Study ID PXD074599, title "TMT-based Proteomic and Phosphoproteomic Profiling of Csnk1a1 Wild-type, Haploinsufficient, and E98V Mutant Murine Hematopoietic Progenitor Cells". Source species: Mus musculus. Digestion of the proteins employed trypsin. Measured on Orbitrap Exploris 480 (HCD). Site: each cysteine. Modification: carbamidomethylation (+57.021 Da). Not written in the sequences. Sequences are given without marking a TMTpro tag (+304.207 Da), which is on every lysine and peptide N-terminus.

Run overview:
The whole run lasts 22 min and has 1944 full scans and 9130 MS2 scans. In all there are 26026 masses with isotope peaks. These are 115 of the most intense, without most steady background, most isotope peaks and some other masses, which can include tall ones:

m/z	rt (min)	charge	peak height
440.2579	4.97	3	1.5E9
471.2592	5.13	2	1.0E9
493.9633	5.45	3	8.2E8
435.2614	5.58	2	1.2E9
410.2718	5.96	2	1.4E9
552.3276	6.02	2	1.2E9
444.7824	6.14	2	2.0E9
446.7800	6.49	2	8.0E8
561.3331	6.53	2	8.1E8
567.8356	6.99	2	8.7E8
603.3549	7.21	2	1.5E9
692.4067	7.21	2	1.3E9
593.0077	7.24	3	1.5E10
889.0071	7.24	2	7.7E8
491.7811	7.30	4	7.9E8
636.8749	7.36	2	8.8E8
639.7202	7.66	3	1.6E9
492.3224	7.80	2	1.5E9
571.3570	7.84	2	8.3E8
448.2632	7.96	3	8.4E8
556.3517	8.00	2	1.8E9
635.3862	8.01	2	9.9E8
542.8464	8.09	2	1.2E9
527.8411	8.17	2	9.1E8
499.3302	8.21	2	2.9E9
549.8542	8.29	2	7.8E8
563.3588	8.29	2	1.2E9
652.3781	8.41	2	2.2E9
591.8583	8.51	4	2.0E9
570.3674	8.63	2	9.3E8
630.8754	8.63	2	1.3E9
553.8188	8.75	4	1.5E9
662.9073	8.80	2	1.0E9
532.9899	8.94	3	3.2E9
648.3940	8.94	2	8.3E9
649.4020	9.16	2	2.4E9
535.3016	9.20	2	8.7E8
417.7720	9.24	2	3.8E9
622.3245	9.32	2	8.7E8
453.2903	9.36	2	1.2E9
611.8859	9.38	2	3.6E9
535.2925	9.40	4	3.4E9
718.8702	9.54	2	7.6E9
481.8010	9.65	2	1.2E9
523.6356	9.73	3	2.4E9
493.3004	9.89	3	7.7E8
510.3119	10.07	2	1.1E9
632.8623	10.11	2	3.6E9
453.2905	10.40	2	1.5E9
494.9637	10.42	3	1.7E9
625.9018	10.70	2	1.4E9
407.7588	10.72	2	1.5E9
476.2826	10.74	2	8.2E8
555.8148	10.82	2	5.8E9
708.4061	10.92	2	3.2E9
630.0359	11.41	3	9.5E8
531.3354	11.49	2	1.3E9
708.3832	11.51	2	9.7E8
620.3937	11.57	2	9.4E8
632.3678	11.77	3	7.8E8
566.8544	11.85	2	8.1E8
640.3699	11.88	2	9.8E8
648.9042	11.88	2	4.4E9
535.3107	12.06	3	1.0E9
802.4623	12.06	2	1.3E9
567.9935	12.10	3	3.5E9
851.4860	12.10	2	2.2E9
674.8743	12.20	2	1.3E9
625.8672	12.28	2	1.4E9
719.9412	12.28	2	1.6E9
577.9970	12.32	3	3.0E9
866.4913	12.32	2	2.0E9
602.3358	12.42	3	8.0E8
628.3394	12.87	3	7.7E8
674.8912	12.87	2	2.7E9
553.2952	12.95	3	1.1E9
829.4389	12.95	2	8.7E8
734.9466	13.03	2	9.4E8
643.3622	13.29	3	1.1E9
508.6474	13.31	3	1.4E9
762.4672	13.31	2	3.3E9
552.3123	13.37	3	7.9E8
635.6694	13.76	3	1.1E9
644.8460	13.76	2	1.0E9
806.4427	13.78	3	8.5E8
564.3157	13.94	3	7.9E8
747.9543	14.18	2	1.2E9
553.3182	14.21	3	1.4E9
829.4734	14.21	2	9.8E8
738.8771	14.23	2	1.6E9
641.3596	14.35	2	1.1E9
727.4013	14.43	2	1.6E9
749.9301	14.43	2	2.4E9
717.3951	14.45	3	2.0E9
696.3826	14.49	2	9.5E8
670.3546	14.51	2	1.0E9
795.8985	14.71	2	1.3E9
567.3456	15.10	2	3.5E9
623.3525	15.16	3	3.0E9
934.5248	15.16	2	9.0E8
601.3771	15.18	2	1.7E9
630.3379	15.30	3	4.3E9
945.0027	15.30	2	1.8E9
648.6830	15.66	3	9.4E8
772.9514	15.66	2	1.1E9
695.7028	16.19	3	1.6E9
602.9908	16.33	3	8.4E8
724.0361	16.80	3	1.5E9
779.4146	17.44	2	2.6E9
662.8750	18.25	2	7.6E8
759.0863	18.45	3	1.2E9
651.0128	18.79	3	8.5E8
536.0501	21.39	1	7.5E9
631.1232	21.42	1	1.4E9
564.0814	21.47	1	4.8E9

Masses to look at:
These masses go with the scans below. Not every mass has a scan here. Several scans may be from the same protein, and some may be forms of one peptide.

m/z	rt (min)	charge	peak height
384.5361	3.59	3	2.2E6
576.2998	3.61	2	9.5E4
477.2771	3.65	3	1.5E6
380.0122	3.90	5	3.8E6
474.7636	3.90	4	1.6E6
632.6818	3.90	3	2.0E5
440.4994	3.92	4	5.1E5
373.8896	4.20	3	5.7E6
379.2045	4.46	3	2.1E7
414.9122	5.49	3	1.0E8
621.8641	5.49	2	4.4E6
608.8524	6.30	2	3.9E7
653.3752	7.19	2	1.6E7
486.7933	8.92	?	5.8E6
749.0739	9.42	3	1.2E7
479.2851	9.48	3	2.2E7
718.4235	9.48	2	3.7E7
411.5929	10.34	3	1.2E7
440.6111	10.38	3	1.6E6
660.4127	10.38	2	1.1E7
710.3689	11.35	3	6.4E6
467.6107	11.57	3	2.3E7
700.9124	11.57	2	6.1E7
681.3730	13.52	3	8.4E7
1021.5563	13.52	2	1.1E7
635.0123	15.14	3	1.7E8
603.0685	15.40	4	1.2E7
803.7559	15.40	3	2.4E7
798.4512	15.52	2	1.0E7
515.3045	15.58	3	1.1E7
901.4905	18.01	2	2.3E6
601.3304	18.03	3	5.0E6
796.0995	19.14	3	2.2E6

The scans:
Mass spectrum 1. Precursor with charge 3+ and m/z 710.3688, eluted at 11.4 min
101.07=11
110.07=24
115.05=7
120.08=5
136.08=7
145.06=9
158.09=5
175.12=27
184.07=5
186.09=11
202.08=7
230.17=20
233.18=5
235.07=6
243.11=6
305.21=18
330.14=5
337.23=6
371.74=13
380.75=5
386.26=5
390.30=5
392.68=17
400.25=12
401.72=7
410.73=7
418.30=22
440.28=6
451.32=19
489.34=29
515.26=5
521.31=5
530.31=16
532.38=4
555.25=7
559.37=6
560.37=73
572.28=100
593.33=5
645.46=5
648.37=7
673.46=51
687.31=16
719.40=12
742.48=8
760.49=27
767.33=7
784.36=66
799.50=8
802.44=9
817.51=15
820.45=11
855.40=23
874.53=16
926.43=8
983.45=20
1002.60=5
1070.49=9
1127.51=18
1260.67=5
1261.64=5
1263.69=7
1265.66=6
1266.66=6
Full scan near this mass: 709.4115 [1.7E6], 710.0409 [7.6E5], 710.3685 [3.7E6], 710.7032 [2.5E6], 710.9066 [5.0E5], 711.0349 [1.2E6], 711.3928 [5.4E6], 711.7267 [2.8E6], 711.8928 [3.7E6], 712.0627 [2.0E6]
Leading candidate: LAALSGGQGSGAAPDGPNER
Reliability: 99%
Source protein: Taperin (Tprn, A2AI08)
Peak labels: [(175.12, "y1 +R"), (515.26, "y4 +PNE"), (572.28, "y5 +G"), (687.31, "y6 +D"), (784.36, "y7 +P"), (392.68, "y7 2+"), (855.40, "y8 +A"), (926.43, "y9 +A"), (983.45, "y10 +G"), (1070.49, "y11 +S"), (1127.51, "y12 +G"), (418.30, "b1 +L"), (489.34, "b2 +A"), (560.37, "b3 +A"), (673.46, "b4 +L"), (760.49, "b5 +S"), (817.51, "b6 +G"), (874.53, "b7 +G"), (1002.60, "b8 +Q"), (158.09, "y1-NH3"), (555.25, "y5-NH3"), (767.33, "y7-NH3"), (742.48, "b5-H2O"), (799.50, "b6-H2O"), (390.30, "a1"), (532.38, "a3"), (645.46, "a4"), (115.05, "int GG"), (145.06, "int SG"), (184.07, "int SGG-H2O"), (186.09, "int GQ"), (202.08, "int SGG"), (243.11, "int GGQ"), (330.14, "int SGGQ"), (101.07, "immonium Q"), (305.21, "whole tag")]

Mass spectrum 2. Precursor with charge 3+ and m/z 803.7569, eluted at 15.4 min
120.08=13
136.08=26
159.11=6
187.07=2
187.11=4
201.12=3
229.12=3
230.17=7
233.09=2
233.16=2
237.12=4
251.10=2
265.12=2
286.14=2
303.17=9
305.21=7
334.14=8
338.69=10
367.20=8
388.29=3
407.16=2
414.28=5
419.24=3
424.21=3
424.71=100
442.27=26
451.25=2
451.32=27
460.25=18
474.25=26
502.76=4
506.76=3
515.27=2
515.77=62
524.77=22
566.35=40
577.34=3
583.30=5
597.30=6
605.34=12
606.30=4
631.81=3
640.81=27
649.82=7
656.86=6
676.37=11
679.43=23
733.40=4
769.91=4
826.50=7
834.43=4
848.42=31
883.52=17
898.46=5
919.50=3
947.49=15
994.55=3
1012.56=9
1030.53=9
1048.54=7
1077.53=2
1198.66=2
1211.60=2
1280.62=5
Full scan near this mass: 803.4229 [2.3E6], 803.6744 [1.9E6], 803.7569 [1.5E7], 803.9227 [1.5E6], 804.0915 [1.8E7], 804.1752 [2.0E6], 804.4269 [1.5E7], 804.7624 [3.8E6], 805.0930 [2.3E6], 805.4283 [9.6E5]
Leading candidate: HYAGDVTYSVEGFIDK
Reliability: 99%
Source protein: Unconventional myosin-Ig (Myo1g, Q5SUA5)
Peak labels: [(451.32, "y1 +K"), (566.35, "y2 +D"), (679.43, "y3 +I"), (826.50, "y4 +F"), (883.52, "y5 +G"), (1012.56, "y6 +E"), (1198.66, "y8 +SV"), (442.27, "b1 +H"), (605.34, "b2 +Y"), (303.17, "b2 2+"), (676.37, "b3 +A"), (338.69, "b3 2+"), (733.40, "b4 +G"), (367.20, "b4 2+"), (848.42, "b5 +D"), (424.71, "b5 2+"), (947.49, "b6 +V"), (474.25, "b6 2+"), (1048.54, "b7 +T"), (524.77, "b7 2+"), (1211.60, "b8 +Y"), (606.30, "b8 2+"), (649.82, "b9 2+ +S"), (994.55, "y6-H2O"), (1030.53, "b7-H2O"), (515.77, "b7-H2O 2+"), (597.30, "b8-H2O 2+"), (1280.62, "b9-H2O"), (640.81, "b9-H2O 2+"), (414.28, "a1"), (577.34, "a2"), (919.50, "a6"), (159.11, "int SV-CO"), (187.07, "int EG"), (187.11, "int SV"), (201.12, "int VT"), (229.12, "int VE"), (233.09, "int YS-H2O"), (237.12, "int TY-CO"), (251.10, "int YS"), (265.12, "int TY"), (286.14, "int VEG"), (334.14, "int EGF"), (407.16, "int YAGD"), (120.08, "immonium F"), (136.08, "immonium Y"), (305.21, "whole tag")]

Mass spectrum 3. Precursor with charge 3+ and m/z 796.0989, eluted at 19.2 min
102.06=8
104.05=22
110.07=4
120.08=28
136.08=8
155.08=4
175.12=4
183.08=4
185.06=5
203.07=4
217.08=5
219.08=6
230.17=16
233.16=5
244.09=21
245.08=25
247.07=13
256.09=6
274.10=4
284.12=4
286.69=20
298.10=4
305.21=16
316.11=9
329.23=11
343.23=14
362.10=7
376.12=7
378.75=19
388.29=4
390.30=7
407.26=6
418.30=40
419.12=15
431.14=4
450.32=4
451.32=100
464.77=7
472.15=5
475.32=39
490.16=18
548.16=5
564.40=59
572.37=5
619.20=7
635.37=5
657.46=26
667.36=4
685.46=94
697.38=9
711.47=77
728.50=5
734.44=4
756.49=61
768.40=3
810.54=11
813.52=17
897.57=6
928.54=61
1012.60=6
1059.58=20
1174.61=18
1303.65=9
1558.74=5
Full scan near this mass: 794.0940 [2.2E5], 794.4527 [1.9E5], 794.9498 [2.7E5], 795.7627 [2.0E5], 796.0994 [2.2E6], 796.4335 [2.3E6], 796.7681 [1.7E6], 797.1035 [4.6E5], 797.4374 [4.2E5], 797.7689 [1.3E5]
Leading candidate: LGPIAGDMDEADSVFLK
Reliability: 99%
Source protein: Rho guanine nucleotide exchange factor 18 (Arhgef18, Q6P9R4)
Peak labels: [(451.32, "y1 +K"), (564.40, "y2 +L"), (711.47, "y3 +F"), (810.54, "y4 +V"), (897.57, "y5 +S"), (1012.60, "y6 +D"), (418.30, "b1 +L"), (475.32, "b2 +G"), (572.37, "b3 +P"), (685.46, "b4 +I"), (756.49, "b5 +A"), (813.52, "b6 +G"), (928.54, "b7 +D"), (1059.58, "b8 +M"), (1174.61, "b9 +D"), (1303.65, "b10 +E"), (1558.74, "b13-H2O"), (390.30, "a1"), (657.46, "a4"), (728.50, "a5"), (155.08, "int GP"), (185.06, "int DS-H2O"), (203.07, "int DS"), (217.08, "int DE-CO"), (219.08, "int DM-CO"), (244.09, "int AGD"), (245.08, "int DE"), (247.07, "int DM"), (256.09, "int ADS-H2O"), (274.10, "int ADS"), (298.10, "int DEA-H2O"), (316.11, "int DEA"), (362.10, "int DMD"), (376.12, "int MDE"), (419.12, "int GDMD"), (431.14, "int DEAD"), (102.06, "immonium E"), (104.05, "immonium M"), (120.08, "immonium F"), (305.21, "whole tag")]

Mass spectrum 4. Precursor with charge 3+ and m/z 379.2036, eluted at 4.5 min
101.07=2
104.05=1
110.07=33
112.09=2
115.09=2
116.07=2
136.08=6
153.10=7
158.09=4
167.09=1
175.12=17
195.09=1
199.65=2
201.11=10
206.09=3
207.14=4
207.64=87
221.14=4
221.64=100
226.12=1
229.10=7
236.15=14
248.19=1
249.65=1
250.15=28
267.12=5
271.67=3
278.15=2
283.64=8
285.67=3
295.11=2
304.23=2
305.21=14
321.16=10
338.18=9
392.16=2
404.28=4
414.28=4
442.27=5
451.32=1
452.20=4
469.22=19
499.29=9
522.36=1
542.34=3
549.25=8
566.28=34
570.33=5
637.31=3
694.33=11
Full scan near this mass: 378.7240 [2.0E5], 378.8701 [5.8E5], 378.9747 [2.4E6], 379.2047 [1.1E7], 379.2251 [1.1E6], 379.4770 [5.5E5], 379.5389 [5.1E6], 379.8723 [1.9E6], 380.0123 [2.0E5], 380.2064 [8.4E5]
Leading candidate: HGAPMYR
Reliability: 99%
Source protein: Adenosine 3'-phospho 5'-phosphosulfate transporter 1 (Slc35b2, Q91ZN5)
Peak labels: [(175.12, "y1 +R"), (338.18, "y2 +Y"), (469.22, "y3 +M"), (566.28, "y4 +P"), (283.64, "y4 2+"), (637.31, "y5 +A"), (694.33, "y6 +G"), (442.27, "b1 +H"), (221.64, "b1 2+"), (499.29, "b2 +G"), (250.15, "b2 2+"), (570.33, "b3 +A"), (285.67, "b3 2+"), (158.09, "y1-NH3"), (321.16, "y2-NH3"), (452.20, "y3-NH3"), (549.25, "y4-NH3"), (414.28, "a1"), (542.34, "a3"), (201.11, "int PM-CO"), (226.12, "int GAP"), (229.10, "int PM"), (267.12, "int MY-CO"), (295.11, "int MY"), (392.16, "int PMY"), (104.05, "immonium M"), (110.07, "immonium H"), (112.09, "immonium R-NH3"), (136.08, "immonium Y"), (305.21, "whole tag")]

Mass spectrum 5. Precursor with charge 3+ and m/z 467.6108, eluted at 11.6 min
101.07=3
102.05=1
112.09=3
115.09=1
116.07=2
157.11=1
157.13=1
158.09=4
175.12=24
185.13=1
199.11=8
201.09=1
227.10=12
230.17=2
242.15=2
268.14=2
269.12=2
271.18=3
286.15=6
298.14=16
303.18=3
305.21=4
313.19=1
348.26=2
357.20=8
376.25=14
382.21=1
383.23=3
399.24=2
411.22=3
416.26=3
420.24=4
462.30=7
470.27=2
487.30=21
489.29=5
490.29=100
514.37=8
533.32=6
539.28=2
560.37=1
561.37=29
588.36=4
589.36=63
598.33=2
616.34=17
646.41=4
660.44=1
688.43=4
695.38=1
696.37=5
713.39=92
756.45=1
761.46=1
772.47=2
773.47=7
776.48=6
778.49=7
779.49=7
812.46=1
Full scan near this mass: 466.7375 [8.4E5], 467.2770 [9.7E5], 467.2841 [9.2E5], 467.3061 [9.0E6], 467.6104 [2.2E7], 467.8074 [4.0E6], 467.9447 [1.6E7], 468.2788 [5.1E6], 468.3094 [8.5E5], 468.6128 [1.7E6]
Leading candidate: ANVVPEALQR
Reliability: 99%
Source protein: [F-actin]-monooxygenase MICAL1 (Mical1, Q8VDP3)
Peak labels: [(175.12, "y1 +R"), (303.18, "y2 +Q"), (416.26, "y3 +L"), (487.30, "y4 +A"), (616.34, "y5 +E"), (713.39, "y6 +P"), (357.20, "y6 2+"), (812.46, "y7 +V"), (376.25, "b1 +A"), (490.29, "b2 +N"), (589.36, "b3 +V"), (688.43, "b4 +V"), (157.11, "y1-H2O"), (158.09, "y1-NH3"), (286.15, "y2-NH3"), (399.24, "y3-NH3"), (470.27, "y4-NH3"), (598.33, "y5-H2O"), (695.38, "y6-H2O"), (696.37, "y6-NH3"), (348.26, "a1"), (462.30, "a2"), (561.37, "a3"), (660.44, "a4"), (157.13, "int AL-CO"), (185.13, "int AL"), (199.11, "int PE-CO"), (201.09, "int EA"), (227.10, "int PE"), (242.15, "int LQ"), (298.14, "int PEA"), (313.19, "int NVV"), (411.22, "int PEAL"), (539.28, "int PEALQ"), (101.07, "immonium Q"), (102.05, "immonium E"), (112.09, "immonium R-NH3"), (305.21, "whole tag")]

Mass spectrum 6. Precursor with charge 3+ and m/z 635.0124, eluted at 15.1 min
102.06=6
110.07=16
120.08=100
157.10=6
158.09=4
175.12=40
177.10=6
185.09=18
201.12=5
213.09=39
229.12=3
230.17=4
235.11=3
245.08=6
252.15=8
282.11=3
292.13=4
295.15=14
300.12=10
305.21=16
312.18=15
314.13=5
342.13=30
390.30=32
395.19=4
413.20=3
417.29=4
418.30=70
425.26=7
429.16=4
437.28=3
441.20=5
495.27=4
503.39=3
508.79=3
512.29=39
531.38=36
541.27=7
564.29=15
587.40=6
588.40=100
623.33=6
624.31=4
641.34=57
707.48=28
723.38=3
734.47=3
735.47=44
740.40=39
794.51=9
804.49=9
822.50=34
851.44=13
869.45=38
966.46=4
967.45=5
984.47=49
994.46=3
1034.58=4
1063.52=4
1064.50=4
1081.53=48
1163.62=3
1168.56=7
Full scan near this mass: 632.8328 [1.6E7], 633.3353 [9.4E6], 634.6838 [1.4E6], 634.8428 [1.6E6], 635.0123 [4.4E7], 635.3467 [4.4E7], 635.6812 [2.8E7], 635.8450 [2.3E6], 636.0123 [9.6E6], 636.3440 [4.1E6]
Leading candidate: IIGFSPDEVESIHR
Reliability: 99%
Source protein: Unconventional myosin-Ig (Myo1g, Q5SUA5)
Peak labels: [(175.12, "y1 +R"), (312.18, "y2 +H"), (425.26, "y3 +I"), (512.29, "y4 +S"), (641.34, "y5 +E"), (740.40, "y6 +V"), (869.45, "y7 +E"), (984.47, "y8 +D"), (1081.53, "y9 +P"), (541.27, "y9 2+"), (1168.56, "y10 +S"), (418.30, "b1 +I"), (531.38, "b2 +I"), (588.40, "b3 +G"), (735.47, "b4 +F"), (822.50, "b5 +S"), (1034.58, "b7 +PD"), (1163.62, "b8 +E"), (158.09, "y1-NH3"), (295.15, "y2-NH3"), (495.27, "y4-NH3"), (623.33, "y5-H2O"), (624.31, "y5-NH3"), (723.38, "y6-NH3"), (851.44, "y7-H2O"), (966.46, "y8-H2O"), (967.45, "y8-NH3"), (1063.52, "y9-H2O"), (1064.50, "y9-NH3"), (804.49, "b5-H2O"), (390.30, "a1"), (503.39, "a2"), (707.48, "a4"), (794.51, "a5"), (157.10, "int SP-CO"), (185.09, "int SP"), (201.12, "int SI"), (213.09, "int PD"), (229.12, "int EV"), (235.11, "int FS"), (245.08, "int DE"), (282.11, "int SPD-H2O"), (292.13, "int GFS"), (300.12, "int SPD"), (342.13, "int PDE"), (429.16, "int SPDE"), (441.20, "int PDEV"), (102.06, "immonium E"), (110.07, "immonium H"), (120.08, "immonium F"), (305.21, "whole tag")]

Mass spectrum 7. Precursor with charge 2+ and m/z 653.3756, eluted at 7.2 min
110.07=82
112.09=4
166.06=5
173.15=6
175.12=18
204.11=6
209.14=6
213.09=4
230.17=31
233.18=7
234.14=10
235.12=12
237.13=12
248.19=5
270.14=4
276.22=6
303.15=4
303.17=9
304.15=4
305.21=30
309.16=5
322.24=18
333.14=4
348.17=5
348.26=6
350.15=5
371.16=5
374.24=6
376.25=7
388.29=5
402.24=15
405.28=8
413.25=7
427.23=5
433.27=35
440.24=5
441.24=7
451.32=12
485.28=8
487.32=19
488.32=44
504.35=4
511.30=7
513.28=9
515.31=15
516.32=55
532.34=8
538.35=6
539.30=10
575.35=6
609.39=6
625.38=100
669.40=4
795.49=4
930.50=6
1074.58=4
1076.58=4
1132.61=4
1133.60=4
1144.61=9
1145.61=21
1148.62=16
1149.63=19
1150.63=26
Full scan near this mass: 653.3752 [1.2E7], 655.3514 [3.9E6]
Leading candidate: AAAGISSPATR
Reliability: 90%
Source protein: Myosin IXb (Myo9b, A0A8V5KX73)
Peak labels: [(175.12, "y1 +R"), (930.50, "y10"), (376.25, "b1 +A"), (575.35, "b4 +AAG"), (427.23, "y4-NH3"), (513.28, "y5-H2O"), (348.26, "a1"), (112.09, "immonium R-NH3"), (305.21, "whole tag")]

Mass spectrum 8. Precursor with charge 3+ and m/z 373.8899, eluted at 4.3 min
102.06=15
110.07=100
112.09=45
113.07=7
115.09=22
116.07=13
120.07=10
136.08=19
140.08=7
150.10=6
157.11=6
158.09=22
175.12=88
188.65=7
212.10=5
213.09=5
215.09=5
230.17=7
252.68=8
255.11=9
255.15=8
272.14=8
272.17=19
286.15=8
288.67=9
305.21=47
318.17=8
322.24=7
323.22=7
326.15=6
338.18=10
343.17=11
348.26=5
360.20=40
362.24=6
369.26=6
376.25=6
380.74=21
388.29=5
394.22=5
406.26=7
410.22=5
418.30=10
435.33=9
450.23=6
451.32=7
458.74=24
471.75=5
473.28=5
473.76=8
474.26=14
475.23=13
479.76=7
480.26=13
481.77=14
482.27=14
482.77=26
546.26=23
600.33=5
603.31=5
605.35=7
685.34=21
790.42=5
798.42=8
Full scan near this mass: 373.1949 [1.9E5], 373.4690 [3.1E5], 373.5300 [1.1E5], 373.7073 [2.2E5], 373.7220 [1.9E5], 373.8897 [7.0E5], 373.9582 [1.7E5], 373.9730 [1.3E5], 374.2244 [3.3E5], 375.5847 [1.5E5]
Leading candidate: LRADANR
Reliability: 95%
Source protein: Cyclin-H (Ccnh, Q61458)
Peak labels: [(175.12, "y1 +R"), (360.20, "y3 +AN"), (475.23, "y4 +D"), (546.26, "y5 +A"), (418.30, "b1 +L"), (323.22, "b3 2+ +RA"), (380.74, "b4 2+ +D"), (473.28, "b6 2+ +AN"), (157.11, "y1-H2O"), (158.09, "y1-NH3"), (272.14, "y2-NH3"), (343.17, "y3-NH3"), (685.34, "y6-NH3"), (112.09, "immonium R-NH3"), (305.21, "whole tag")]

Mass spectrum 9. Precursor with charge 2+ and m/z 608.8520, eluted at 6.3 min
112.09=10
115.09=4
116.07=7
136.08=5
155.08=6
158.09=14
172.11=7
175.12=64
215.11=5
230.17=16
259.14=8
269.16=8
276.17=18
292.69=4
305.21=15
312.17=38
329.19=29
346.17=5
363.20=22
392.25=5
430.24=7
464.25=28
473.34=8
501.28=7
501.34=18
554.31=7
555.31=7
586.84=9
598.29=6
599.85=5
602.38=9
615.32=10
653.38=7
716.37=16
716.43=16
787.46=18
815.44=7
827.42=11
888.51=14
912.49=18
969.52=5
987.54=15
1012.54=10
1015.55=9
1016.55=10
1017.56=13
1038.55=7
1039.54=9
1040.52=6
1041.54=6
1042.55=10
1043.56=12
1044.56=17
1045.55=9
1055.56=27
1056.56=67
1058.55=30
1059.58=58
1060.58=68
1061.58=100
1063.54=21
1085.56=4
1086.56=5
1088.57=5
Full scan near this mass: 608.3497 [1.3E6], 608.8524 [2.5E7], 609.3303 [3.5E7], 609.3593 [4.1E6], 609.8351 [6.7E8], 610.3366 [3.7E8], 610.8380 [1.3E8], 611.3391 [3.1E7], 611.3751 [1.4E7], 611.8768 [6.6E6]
Leading candidate: PVTNATPGR
Reliability: 99%
Source protein: Cell division cycle 5-like protein (Cdc5l, Q6A068)
Peak labels: [(175.12, "y1 +R"), (329.19, "y3 +PG"), (430.24, "y4 +T"), (501.28, "y5 +A"), (615.32, "y6 +N"), (716.37, "y7 +T"), (815.44, "y8 +V"), (501.34, "b2 +PV"), (602.38, "b3 +T"), (716.43, "b4 +N"), (787.46, "b5 +A"), (888.51, "b6 +T"), (158.09, "y1-NH3"), (215.11, "y2-NH3"), (312.17, "y3-NH3"), (598.29, "y6-NH3"), (473.34, "a2"), (599.85, "precursor-H2O 2+"), (112.09, "immonium R-NH3"), (305.21, "whole tag")]

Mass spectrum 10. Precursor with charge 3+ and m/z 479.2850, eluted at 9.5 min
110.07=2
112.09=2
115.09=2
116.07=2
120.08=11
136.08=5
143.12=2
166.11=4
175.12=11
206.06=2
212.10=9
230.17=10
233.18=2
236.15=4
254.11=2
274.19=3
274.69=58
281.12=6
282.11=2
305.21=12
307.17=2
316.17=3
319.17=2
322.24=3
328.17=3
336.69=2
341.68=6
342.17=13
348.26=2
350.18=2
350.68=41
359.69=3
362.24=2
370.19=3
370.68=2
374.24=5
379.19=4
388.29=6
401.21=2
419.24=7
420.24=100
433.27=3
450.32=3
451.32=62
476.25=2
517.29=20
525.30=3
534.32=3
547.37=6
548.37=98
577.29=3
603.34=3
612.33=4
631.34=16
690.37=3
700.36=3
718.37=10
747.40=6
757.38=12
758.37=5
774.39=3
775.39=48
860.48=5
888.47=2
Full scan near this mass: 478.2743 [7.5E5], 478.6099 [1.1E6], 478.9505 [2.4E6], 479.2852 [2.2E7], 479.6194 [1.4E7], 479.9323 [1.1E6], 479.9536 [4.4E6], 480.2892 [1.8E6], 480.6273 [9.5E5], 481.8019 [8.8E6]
Leading candidate: DPNSGLPK
Reliability: 99%
Source protein: Drebrin-like protein (Dbnl, Q62418)
Peak labels: [(451.32, "y1 +K"), (548.37, "y2 +P"), (274.69, "y2 2+"), (420.24, "b1 +D"), (517.29, "b2 +P"), (631.34, "b3 +N"), (718.37, "b4 +S"), (775.39, "b5 +G"), (888.47, "b6 +L"), (700.36, "b4-H2O"), (757.38, "b5-H2O"), (758.37, "b5-NH3"), (603.34, "a3"), (690.37, "a4"), (747.40, "a5"), (860.48, "a6"), (212.10, "int PN"), (305.21, "whole tag")]

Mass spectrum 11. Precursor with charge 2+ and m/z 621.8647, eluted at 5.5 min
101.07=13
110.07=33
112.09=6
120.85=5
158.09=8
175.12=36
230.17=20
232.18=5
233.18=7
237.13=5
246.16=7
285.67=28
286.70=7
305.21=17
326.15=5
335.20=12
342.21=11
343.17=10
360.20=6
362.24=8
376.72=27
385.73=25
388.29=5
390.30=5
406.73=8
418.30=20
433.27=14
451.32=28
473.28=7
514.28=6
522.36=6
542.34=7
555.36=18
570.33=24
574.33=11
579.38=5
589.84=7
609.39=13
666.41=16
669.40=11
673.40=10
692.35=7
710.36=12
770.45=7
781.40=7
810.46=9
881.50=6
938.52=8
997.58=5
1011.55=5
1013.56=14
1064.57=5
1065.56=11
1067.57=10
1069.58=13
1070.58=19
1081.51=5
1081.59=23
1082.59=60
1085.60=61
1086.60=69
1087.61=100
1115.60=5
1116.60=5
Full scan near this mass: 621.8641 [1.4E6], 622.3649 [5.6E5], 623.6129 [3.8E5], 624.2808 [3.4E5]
Leading candidate: GAHVTINAR
Reliability: 99%
Source protein: Drebrin-like protein (Dbnl, Q62418)
Peak labels: [(175.12, "y1 +R"), (246.16, "y2 +A"), (360.20, "y3 +N"), (473.28, "y4 +I"), (574.33, "y5 +T"), (673.40, "y6 +V"), (810.46, "y7 +H"), (881.50, "y8 +A"), (362.24, "b1 +G"), (433.27, "b2 +A"), (570.33, "b3 +H"), (669.40, "b4 +V"), (335.20, "b4 2+"), (770.45, "b5 +T"), (385.73, "b5 2+"), (997.58, "b7 +IN"), (158.09, "y1-NH3"), (343.17, "y3-NH3"), (376.72, "b5-H2O 2+"), (542.34, "a3"), (110.07, "immonium H"), (112.09, "immonium R-NH3"), (305.21, "whole tag")]

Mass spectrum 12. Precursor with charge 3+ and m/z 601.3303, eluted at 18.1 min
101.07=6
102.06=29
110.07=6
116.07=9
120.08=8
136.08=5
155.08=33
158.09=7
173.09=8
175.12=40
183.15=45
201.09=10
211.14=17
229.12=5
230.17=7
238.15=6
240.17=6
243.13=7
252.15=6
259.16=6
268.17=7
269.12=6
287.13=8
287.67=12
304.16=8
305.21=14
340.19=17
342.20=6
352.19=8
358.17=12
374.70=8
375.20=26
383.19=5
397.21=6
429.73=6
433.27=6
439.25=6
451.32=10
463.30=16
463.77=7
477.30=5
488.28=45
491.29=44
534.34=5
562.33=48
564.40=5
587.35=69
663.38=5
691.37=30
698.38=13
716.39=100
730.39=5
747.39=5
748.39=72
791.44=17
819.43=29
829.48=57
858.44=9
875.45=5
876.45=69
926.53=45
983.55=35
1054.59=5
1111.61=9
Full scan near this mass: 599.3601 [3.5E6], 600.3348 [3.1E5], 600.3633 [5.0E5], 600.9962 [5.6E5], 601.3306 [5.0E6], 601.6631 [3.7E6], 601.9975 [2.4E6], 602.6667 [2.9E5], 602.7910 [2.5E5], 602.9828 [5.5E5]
Leading candidate: WAEGAGPLEVLAER
Reliability: 99%
Source protein: [F-actin]-monooxygenase MICAL1 (Mical1, Q8VDP3)
Peak labels: [(175.12, "y1 +R"), (304.16, "y2 +E"), (375.20, "y3 +A"), (488.28, "y4 +L"), (587.35, "y5 +V"), (716.39, "y6 +E"), (829.48, "y7 +L"), (926.53, "y8 +P"), (463.77, "y8 2+"), (983.55, "y9 +G"), (1054.59, "y10 +A"), (1111.61, "y11 +G"), (491.29, "b1 +W"), (562.33, "b2 +A"), (691.37, "b3 +E"), (748.39, "b4 +G"), (819.43, "b5 +A"), (876.45, "b6 +G"), (158.09, "y1-NH3"), (287.13, "y2-NH3"), (358.17, "y3-NH3"), (698.38, "y6-H2O"), (730.39, "b4-H2O"), (858.44, "b6-H2O"), (463.30, "a1"), (534.34, "a2"), (663.38, "a3"), (791.44, "a5"), (155.08, "int GP"), (173.09, "int AE-CO"), (183.15, "int PL-CO"), (201.09, "int AE"), (211.14, "int PL"), (229.12, "int EV"), (243.13, "int LE"), (268.17, "int GPL"), (340.19, "int PLE"), (342.20, "int LEV"), (397.21, "int GPLE"), (439.25, "int PLEV"), (102.06, "immonium E"), (305.21, "whole tag")]

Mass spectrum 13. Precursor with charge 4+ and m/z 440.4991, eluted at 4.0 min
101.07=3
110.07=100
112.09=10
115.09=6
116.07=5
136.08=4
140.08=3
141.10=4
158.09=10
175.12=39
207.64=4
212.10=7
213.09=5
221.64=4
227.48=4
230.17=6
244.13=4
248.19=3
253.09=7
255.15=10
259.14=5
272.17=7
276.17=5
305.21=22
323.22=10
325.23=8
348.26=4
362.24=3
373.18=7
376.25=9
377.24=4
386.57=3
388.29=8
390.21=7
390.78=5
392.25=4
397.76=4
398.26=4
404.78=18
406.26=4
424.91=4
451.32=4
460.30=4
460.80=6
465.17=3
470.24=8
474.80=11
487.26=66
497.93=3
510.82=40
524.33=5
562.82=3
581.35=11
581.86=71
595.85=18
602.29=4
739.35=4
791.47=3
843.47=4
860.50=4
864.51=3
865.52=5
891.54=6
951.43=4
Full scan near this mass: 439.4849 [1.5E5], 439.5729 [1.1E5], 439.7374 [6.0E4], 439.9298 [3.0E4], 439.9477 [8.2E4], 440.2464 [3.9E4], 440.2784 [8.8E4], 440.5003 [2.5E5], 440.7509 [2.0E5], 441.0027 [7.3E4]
Leading candidate: AKPDHDPNTR
Reliability: 99%
Source protein: 5'-3' exoribonuclease 1 (Xrn1, P97789)
Peak labels: [(175.12, "y1 +R"), (276.17, "y2 +T"), (390.21, "y3 +N"), (487.26, "y4 +P"), (244.13, "y4 2+"), (602.29, "y5 +D"), (739.35, "y6 +H"), (951.43, "y8 +PD"), (376.25, "b1 +A"), (404.78, "b2 2+ +K"), (510.82, "b4 2+ +PD"), (386.57, "b5 3+ +H"), (424.91, "b6 3+ +D"), (158.09, "y1-NH3"), (259.14, "y2-NH3"), (373.18, "y3-NH3"), (470.24, "y4-NH3"), (348.26, "a1"), (212.10, "int PN"), (213.09, "int PD"), (253.09, "int DH"), (465.17, "int PDHD"), (110.07, "immonium H"), (112.09, "immonium R-NH3"), (305.21, "whole tag")]

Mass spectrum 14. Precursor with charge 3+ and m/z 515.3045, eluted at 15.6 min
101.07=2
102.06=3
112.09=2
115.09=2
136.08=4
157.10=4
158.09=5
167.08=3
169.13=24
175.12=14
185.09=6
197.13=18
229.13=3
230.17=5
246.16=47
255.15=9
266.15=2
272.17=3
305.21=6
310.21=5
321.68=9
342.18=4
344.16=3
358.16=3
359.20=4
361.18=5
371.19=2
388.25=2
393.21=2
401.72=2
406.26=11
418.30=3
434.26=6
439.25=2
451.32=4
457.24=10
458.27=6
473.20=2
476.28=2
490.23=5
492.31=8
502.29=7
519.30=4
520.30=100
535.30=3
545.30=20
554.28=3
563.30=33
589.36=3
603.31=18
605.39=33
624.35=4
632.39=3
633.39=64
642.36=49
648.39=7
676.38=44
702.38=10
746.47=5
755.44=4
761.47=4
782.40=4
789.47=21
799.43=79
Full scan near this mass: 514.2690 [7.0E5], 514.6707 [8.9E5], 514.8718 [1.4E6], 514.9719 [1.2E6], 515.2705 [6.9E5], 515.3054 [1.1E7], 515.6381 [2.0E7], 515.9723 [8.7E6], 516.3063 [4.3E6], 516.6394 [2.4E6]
Leading candidate: EELLLPSVSPR
Reliability: 99%
Source protein: Arf-GAP with Rho-GAP domain, ANK repeat and PH domain-containing protein 1 (Arap1, Q4LDD4)
Peak labels: [(175.12, "y1 +R"), (272.17, "y2 +P"), (359.20, "y3 +S"), (458.27, "y4 +V"), (545.30, "y5 +S"), (642.36, "y6 +P"), (321.68, "y6 2+"), (755.44, "y7 +L"), (434.26, "b1 +E"), (563.30, "b2 +E"), (676.38, "b3 +L"), (789.47, "b4 +L"), (158.09, "y1-NH3"), (255.15, "y2-NH3"), (342.18, "y3-NH3"), (624.35, "y6-H2O"), (406.26, "a1"), (535.30, "a2"), (648.39, "a3"), (761.47, "a4"), (371.19, "int PSVS"), (102.06, "immonium E"), (112.09, "immonium R-NH3"), (305.21, "whole tag")]

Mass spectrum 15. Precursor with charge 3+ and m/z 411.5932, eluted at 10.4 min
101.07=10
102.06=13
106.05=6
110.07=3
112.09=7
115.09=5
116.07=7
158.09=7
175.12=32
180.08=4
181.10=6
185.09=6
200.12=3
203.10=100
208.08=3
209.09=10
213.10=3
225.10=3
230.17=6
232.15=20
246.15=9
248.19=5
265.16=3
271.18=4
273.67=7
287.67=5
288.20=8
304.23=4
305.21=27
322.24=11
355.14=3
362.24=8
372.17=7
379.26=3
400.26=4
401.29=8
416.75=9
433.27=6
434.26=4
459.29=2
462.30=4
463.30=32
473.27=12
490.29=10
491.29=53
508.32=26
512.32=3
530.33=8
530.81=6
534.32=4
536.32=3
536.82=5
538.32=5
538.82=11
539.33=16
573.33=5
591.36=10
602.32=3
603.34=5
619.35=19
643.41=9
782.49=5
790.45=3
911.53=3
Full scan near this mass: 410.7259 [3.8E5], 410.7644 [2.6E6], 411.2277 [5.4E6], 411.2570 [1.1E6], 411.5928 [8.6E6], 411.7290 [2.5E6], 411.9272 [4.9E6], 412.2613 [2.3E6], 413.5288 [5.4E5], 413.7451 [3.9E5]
Leading candidate: ERLELLR
Reliability: 80%
Lower-ranked matches: ERLELIR, probability 15%
The I/L forms fit the peaks equally well.
Source protein: Rho guanine nucleotide exchange factor 18 (Arhgef18, Q6P9R4) (or a close relative)
Peak labels (best match): [(175.12, "y1 +R"), (288.20, "y2 +L"), (401.29, "y3 +L"), (530.33, "y4 +E"), (643.41, "y5 +L"), (400.26, "y6 2+ +R"), (434.26, "b1 +E"), (416.75, "b4 2+ +RLE"), (158.09, "y1-NH3"), (271.18, "y2-NH3"), (512.32, "y4-H2O"), (782.49, "y6-NH3"), (573.33, "b2-NH3"), (102.06, "immonium E"), (112.09, "immonium R-NH3"), (305.21, "whole tag")]

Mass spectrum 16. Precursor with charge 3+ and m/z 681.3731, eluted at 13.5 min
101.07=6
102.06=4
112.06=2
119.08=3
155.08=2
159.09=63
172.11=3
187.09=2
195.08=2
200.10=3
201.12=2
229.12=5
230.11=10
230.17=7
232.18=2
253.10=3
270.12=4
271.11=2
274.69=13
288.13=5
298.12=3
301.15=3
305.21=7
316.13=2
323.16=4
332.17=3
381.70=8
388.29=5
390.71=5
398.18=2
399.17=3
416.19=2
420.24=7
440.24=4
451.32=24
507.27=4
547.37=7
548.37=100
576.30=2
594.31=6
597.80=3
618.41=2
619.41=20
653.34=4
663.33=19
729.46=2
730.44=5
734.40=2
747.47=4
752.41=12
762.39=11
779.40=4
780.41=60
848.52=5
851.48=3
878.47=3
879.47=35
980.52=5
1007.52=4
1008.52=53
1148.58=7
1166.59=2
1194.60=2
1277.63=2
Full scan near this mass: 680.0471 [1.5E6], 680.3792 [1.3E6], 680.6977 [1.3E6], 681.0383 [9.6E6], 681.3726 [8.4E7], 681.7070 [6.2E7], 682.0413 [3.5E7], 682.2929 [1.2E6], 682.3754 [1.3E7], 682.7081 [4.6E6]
Leading candidate: DSSSVVEWTQAPK
Reliability: 99%
Source protein: TBC1 domain family member 15 (Tbc1d15, Q9CXF4)
Peak labels: [(451.32, "y1 +K"), (548.37, "y2 +P"), (274.69, "y2 2+"), (619.41, "y3 +A"), (747.47, "y4 +Q"), (848.52, "y5 +T"), (420.24, "b1 +D"), (507.27, "b2 +S"), (594.31, "b3 +S"), (780.41, "b5 +SV"), (879.47, "b6 +V"), (1008.52, "b7 +E"), (1194.60, "b8 +W"), (729.46, "y4-H2O"), (730.44, "y4-NH3"), (576.30, "b3-H2O"), (663.33, "b4-H2O"), (762.39, "b5-H2O"), (1277.63, "b9-H2O"), (752.41, "a5"), (851.48, "a6"), (980.52, "a7"), (172.11, "int QA-CO"), (200.10, "int QA"), (201.12, "int VE-CO"), (229.12, "int VE"), (230.11, "int TQ"), (270.12, "int WT-H2O"), (288.13, "int WT"), (298.12, "int EW-H2O"), (301.15, "int TQA"), (316.13, "int EW"), (398.18, "int WTQ-H2O"), (416.19, "int WTQ"), (101.07, "immonium Q"), (102.06, "immonium E"), (159.09, "immonium W"), (305.21, "whole tag")]

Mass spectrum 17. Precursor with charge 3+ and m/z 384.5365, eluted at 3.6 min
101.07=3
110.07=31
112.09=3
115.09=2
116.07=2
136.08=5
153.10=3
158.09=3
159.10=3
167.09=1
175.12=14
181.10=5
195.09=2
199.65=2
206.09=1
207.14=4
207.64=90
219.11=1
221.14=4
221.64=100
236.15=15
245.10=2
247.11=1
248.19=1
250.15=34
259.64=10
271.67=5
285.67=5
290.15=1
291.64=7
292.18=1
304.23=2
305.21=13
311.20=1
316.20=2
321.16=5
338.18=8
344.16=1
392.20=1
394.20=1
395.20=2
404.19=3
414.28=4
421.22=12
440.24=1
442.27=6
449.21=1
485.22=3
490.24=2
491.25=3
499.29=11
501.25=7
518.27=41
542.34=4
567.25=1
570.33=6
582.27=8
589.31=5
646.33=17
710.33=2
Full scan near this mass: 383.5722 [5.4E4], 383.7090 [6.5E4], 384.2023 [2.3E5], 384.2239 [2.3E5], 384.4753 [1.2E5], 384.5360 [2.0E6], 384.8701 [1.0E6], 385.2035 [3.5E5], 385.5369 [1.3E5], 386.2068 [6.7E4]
Relative to scan 4, the neutral mass is about 16.00 Da heavier. The peaks in common include that scan's b1, b1 2+, b2, b2 2+, b3, b3 2+, y1 and y2. Moved by the same mass, divided by the ion's charge: scan 4's y3 to 485.22, y4 to 582.27, y4 2+ to 291.64, y6 to 710.33.
Leading candidate: HGAPM(+15.99)YR
Reliability: 99%
Source protein: Adenosine 3'-phospho 5'-phosphosulfate transporter 1 (Slc35b2, Q91ZN5)
Peak labels: [(175.12, "y1 +R"), (338.18, "y2 +Y"), (485.22, "y3 +M(+15.99)"), (582.27, "y4 +P"), (291.64, "y4 2+"), (710.33, "y6 +GA"), (442.27, "b1 +H"), (221.64, "b1 2+"), (499.29, "b2 +G"), (250.15, "b2 2+"), (570.33, "b3 +A"), (285.67, "b3 2+"), (158.09, "y1-NH3"), (321.16, "y2-NH3"), (421.22, "y3-CH4SO"), (518.27, "y4-CH4SO"), (259.64, "y4-CH4SO 2+"), (589.31, "y5-CH4SO"), (646.33, "y6-CH4SO"), (414.28, "a1"), (542.34, "a3"), (245.10, "int PM(+15.99)"), (110.07, "immonium H"), (112.09, "immonium R-NH3"), (136.08, "immonium Y"), (305.21, "whole tag")]

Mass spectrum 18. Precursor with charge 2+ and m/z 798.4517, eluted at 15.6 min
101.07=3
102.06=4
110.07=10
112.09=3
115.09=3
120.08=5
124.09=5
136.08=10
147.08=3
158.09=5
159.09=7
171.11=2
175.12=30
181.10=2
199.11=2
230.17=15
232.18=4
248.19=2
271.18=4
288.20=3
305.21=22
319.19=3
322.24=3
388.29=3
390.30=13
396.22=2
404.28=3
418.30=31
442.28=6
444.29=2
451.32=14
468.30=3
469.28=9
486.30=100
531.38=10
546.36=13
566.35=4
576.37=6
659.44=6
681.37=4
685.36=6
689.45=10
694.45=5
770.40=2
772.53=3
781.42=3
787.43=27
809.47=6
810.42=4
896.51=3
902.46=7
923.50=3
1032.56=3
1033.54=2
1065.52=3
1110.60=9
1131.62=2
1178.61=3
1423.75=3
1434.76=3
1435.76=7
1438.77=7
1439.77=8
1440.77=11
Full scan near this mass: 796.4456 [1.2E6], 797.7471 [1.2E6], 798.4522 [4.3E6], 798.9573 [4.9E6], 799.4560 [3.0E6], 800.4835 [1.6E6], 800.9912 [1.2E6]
Leading candidate: LLYN(+0.98)SVDPTLR
Reliability: 99%
Source protein: Unconventional myosin-Ig (Myo1g, Q5SUA5)
Peak labels: [(175.12, "y1 +R"), (288.20, "y2 +L"), (486.30, "y4 +PT"), (787.43, "y7 +SVD"), (902.46, "y8 +N(+0.98)"), (1065.52, "y9 +Y"), (1178.61, "y10 +L"), (418.30, "b1 +L"), (531.38, "b2 +L"), (694.45, "b3 +Y"), (809.47, "b4 +N(+0.98)"), (896.51, "b5 +S"), (1110.60, "b7 +VD"), (158.09, "y1-NH3"), (271.18, "y2-NH3"), (468.30, "y4-H2O"), (469.28, "y4-NH3"), (770.40, "y7-NH3"), (390.30, "a1"), (171.11, "int PT-CO"), (181.10, "int PT-H2O"), (199.11, "int PT"), (112.09, "immonium R-NH3"), (136.08, "immonium Y"), (305.21, "whole tag")]

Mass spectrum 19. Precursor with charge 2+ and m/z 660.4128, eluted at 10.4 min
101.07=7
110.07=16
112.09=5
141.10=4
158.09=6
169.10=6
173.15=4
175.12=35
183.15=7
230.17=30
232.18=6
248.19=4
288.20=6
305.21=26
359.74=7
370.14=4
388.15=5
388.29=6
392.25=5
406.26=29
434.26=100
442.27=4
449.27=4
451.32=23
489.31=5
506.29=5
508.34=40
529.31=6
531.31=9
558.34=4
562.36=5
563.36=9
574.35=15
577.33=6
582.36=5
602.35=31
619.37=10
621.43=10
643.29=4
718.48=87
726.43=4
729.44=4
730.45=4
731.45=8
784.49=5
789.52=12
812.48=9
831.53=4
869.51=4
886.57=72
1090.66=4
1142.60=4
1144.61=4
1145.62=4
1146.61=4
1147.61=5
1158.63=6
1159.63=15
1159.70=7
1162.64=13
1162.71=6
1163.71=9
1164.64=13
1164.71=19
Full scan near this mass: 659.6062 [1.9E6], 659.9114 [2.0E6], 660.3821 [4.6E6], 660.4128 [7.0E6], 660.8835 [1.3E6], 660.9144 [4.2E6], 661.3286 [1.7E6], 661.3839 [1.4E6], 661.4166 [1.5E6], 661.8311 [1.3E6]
Leading candidate: EPAPLGK
Reliability: 99%
Source protein: Thioredoxin domain-containing protein 11 (Txndc11, Q8K2W3)
Peak labels: [(451.32, "y1 +K"), (508.34, "y2 +G"), (621.43, "y3 +L"), (718.48, "y4 +P"), (359.74, "y4 2+"), (789.52, "y5 +A"), (886.57, "y6 +P"), (434.26, "b1 +E"), (531.31, "b2 +P"), (602.35, "b3 +A"), (812.48, "b5 +PL"), (869.51, "b6 +G"), (406.26, "a1"), (574.35, "a3"), (784.49, "a5"), (141.10, "int PA-CO"), (169.10, "int PA"), (305.21, "whole tag")]

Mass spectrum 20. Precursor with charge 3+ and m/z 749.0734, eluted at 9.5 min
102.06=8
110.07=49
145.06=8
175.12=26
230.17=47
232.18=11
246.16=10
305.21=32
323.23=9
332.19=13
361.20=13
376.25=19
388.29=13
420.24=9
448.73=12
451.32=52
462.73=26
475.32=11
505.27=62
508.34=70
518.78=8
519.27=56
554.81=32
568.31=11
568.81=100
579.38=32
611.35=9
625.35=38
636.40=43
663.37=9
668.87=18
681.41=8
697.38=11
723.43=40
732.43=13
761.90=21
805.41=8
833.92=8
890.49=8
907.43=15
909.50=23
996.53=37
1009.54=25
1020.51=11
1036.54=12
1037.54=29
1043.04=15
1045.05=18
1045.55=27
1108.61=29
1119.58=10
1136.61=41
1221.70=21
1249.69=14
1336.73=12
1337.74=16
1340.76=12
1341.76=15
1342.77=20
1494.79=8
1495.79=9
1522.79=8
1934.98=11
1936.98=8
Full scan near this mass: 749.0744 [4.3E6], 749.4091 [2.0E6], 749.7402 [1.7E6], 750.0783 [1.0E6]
Leading candidate: SRDTCIVISGESGAGK
Reliability: 99%
Source protein: Unconventional myosin-Ig (Myo1g, Q5SUA5)
Peak labels: [(451.32, "y1 +K"), (508.34, "y2 +G"), (579.38, "y3 +A"), (636.40, "y4 +G"), (723.43, "y5 +S"), (909.50, "y7 +GE"), (996.53, "y8 +S"), (663.37, "b3 +SRD"), (332.19, "b3 2+"), (462.73, "b5 2+ +TC"), (1037.54, "b6 +I"), (519.27, "b6 2+"), (1136.61, "b7 +V"), (568.81, "b7 2+"), (1249.69, "b8 +I"), (625.35, "b8 2+"), (1336.73, "b9 +S"), (668.87, "b9 2+"), (697.38, "b10 2+ +G"), (1522.79, "b11 +E"), (761.90, "b11 2+"), (805.41, "b12 2+ +S"), (833.92, "b13 2+ +G"), (907.43, "b5-NH3"), (1020.51, "b6-NH3"), (1119.58, "b7-NH3"), (1009.54, "a6"), (1108.61, "a7"), (1221.70, "a8"), (1494.79, "a11"), (145.06, "int SG"), (102.06, "immonium E"), (305.21, "whole tag"), (1337.74, "b9 M+1"), (1495.79, "a11 M+1")]

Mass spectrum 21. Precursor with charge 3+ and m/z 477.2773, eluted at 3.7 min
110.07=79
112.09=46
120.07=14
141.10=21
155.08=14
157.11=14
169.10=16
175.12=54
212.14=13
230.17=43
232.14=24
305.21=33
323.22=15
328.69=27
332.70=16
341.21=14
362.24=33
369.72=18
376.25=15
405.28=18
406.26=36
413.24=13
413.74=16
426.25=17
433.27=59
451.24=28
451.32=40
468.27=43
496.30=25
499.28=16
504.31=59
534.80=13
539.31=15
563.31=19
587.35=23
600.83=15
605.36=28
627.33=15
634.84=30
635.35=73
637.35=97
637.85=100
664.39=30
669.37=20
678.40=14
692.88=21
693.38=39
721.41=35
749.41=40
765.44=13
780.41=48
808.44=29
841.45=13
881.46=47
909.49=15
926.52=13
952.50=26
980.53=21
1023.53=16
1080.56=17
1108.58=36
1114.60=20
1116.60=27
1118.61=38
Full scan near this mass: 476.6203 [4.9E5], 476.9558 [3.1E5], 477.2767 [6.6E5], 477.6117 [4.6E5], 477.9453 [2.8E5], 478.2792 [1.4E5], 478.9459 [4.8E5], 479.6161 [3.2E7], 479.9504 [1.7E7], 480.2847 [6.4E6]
Leading candidate: QATADSTK
Reliability: 60%
Lower-ranked matches: GAVTSGPAPRGR, probability 15%
Different peptides fit this precursor.
Source protein: Reticulon (Rtn1, A3QM89), if the peptide is right
Peak labels (best match): [(451.32, "y1 +K"), (413.24, "y5 2+"), (926.52, "y6 +T"), (499.28, "y7 2+ +A"), (433.27, "b1 +Q"), (504.31, "b2 +A"), (605.36, "b3 +T"), (808.44, "y5-NH3"), (909.49, "y6-NH3"), (980.53, "y7-NH3"), (587.35, "b3-H2O"), (405.28, "a1"), (305.21, "whole tag")]

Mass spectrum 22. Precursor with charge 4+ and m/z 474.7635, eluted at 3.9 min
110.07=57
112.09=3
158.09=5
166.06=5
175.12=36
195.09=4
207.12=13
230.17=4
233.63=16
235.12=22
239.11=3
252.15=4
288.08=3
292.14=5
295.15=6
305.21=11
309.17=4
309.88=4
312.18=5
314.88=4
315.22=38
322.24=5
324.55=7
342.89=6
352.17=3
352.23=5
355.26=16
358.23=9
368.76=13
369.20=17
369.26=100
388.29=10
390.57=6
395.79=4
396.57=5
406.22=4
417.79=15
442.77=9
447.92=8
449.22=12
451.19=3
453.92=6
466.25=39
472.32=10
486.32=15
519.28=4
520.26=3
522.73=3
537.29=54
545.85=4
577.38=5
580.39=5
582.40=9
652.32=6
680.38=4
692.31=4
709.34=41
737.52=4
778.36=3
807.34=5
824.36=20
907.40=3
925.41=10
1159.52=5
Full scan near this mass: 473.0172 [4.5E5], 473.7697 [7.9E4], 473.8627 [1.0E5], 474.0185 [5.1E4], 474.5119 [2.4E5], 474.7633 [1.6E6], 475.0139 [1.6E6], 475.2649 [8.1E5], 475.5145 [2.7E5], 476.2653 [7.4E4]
Leading candidate: KPHTN(+0.98)GDAPGHR
Reliability: 99%
Source protein: TBC1 domain family member 15 (Tbc1d15, Q9CXF4)
Peak labels: [(175.12, "y1 +R"), (312.18, "y2 +H"), (369.20, "y3 +G"), (466.25, "y4 +P"), (233.63, "y4 2+"), (537.29, "y5 +A"), (652.32, "y6 +D"), (709.34, "y7 +G"), (824.36, "y8 +N(+0.98)"), (925.41, "y9 +T"), (1159.52, "y11 +PH"), (737.52, "b1 +K"), (369.26, "b1 2+"), (417.79, "b2 2+ +P"), (486.32, "b3 2+ +H"), (324.55, "b3 3+"), (358.23, "b4 3+ +T"), (396.57, "b5 3+ +N(+0.98)"), (680.38, "b7 2+ +GD"), (453.92, "b7 3+"), (158.09, "y1-NH3"), (295.15, "y2-NH3"), (352.17, "y3-NH3"), (449.22, "y4-NH3"), (520.26, "y5-NH3"), (692.31, "y7-NH3"), (807.34, "y8-NH3"), (907.40, "y9-H2O"), (522.73, "y10-H2O 2+"), (195.09, "int GH"), (207.12, "int PH-CO"), (235.12, "int PH"), (239.11, "int HT"), (288.08, "int N(+0.98)GD"), (292.14, "int PGH"), (451.19, "int PHTN(+0.98)"), (110.07, "immonium H"), (112.09, "immonium R-NH3"), (305.21, "whole tag")]

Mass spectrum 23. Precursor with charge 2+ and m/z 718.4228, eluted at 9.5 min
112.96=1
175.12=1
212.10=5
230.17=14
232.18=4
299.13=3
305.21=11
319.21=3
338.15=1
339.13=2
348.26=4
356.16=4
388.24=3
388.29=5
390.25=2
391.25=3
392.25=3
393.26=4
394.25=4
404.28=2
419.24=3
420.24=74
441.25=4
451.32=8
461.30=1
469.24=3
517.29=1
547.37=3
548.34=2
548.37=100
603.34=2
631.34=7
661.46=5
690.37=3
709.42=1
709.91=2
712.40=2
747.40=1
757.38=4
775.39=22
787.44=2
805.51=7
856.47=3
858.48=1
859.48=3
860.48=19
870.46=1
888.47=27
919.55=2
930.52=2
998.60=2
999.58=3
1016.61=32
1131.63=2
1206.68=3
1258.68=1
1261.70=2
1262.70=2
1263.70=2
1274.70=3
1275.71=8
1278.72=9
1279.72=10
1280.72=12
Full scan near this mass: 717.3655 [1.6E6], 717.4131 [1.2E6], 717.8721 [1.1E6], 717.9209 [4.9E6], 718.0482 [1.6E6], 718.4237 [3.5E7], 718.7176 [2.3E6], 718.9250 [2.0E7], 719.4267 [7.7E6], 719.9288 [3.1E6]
Same neutral mass as scan 10, in a different charge state and at about the same time. The peaks in common include scan 10's b1, b2, b3, b5, b6, y1 and y2.
Leading candidate: DPNSGLPK
Reliability: 98%
Source protein: Drebrin-like protein (Dbnl, Q62418)
Peak labels: [(451.32, "y1 +K"), (548.37, "y2 +P"), (661.46, "y3 +L"), (805.51, "y5 +SG"), (919.55, "y6 +N"), (1016.61, "y7 +P"), (420.24, "b1 +D"), (517.29, "b2 +P"), (631.34, "b3 +N"), (775.39, "b5 +SG"), (888.47, "b6 +L"), (394.25, "y5-H2O 2+"), (998.60, "y7-H2O"), (999.58, "y7-NH3"), (757.38, "b5-H2O"), (870.46, "b6-H2O"), (392.25, "a1"), (603.34, "a3"), (747.40, "a5"), (860.48, "a6"), (709.42, "precursor-H2O 2+"), (709.91, "precursor-NH3 2+"), (212.10, "int PN"), (299.13, "int PNS"), (356.16, "int PNSG"), (469.24, "int PNSGL"), (305.21, "whole tag")]

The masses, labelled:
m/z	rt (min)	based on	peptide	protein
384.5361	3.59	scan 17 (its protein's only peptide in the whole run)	HGAPM(+15.99)YR	Slc35b2 (rests on one peptide)
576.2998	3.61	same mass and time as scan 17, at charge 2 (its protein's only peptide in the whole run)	HGAPM(+15.99)YR	Slc35b2 (rests on one peptide)
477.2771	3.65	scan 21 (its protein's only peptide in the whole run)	QATADSTK (uncertain)	Rtn1, if the peptide is right (rests on one peptide)
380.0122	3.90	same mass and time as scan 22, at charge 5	KPHTN(+0.98)GDAPGHR	Tbc1d15
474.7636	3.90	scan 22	KPHTN(+0.98)GDAPGHR	Tbc1d15
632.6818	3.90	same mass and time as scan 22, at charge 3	KPHTN(+0.98)GDAPGHR	Tbc1d15
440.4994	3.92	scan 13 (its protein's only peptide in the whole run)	AKPDHDPNTR	Xrn1 (rests on one peptide)
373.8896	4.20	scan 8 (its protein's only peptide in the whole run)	LRADANR	Ccnh (rests on one peptide)
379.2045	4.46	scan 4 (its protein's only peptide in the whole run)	HGAPMYR	Slc35b2 (rests on one peptide)
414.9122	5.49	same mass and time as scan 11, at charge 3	GAHVTINAR	Dbnl
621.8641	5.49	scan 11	GAHVTINAR	Dbnl
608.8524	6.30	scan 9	PVTNATPGR	Cdc5l
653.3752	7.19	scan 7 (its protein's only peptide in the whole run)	AAAGISSPATR	Myo9b (rests on one peptide)
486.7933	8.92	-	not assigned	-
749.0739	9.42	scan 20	SRDTCIVISGESGAGK	Myo1g
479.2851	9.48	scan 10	DPNSGLPK	Dbnl
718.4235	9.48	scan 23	DPNSGLPK	Dbnl
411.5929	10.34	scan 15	ERLELLR (I or L uncertain)	Arhgef18 (or a close relative)
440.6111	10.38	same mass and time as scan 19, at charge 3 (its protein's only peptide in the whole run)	EPAPLGK	Txndc11 (rests on one peptide)
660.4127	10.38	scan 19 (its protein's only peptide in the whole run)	EPAPLGK	Txndc11 (rests on one peptide)
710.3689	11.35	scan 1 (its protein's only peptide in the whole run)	LAALSGGQGSGAAPDGPNER	Tprn (rests on one peptide)
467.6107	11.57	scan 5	ANVVPEALQR	Mical1
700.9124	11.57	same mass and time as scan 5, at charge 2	ANVVPEALQR	Mical1
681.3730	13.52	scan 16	DSSSVVEWTQAPK	Tbc1d15
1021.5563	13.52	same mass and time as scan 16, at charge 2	DSSSVVEWTQAPK	Tbc1d15
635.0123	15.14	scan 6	IIGFSPDEVESIHR	Myo1g
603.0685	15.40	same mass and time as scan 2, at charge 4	HYAGDVTYSVEGFIDK	Myo1g
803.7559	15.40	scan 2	HYAGDVTYSVEGFIDK	Myo1g
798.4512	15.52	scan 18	LLYN(+0.98)SVDPTLR	Myo1g
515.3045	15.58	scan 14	EELLLPSVSPR	Arap1
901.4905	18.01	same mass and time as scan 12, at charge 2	WAEGAGPLEVLAER	Mical1
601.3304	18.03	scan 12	WAEGAGPLEVLAER	Mical1
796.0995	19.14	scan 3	LGPIAGDMDEADSVFLK	Arhgef18

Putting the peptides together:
- Scans 2, 6, 18 and 20: 4 peptides of Unconventional myosin-Ig (Myo1g, Q5SUA5). These scans cover residues 99-114, 267-280, 525-540 and 552-562 of its 1024 residues.
- Scans 3 and 15: 2 peptides of Rho guanine nucleotide exchange factor 18 (Arhgef18, Q6P9R4). These scans cover residues 406-422 and 1173-1179 of its 1405 residues. 1 of the peptides could also come from a close relative.
- Scans 5 and 12: 2 peptides of [F-actin]-monooxygenase MICAL1 (Mical1, Q8VDP3). These scans cover residues 323-332 and 423-436 of its 1048 residues.
- Scans 10, 11 and 23: 2 peptides of Drebrin-like protein (Dbnl, Q62418). These scans cover residues 71-78 and 110-118 of its 436 residues.
- Scans 16 and 22: 2 peptides of TBC1 domain family member 15 (Tbc1d15, Q9CXF4). These scans cover residues 69-81 and 109-120 of its 671 residues.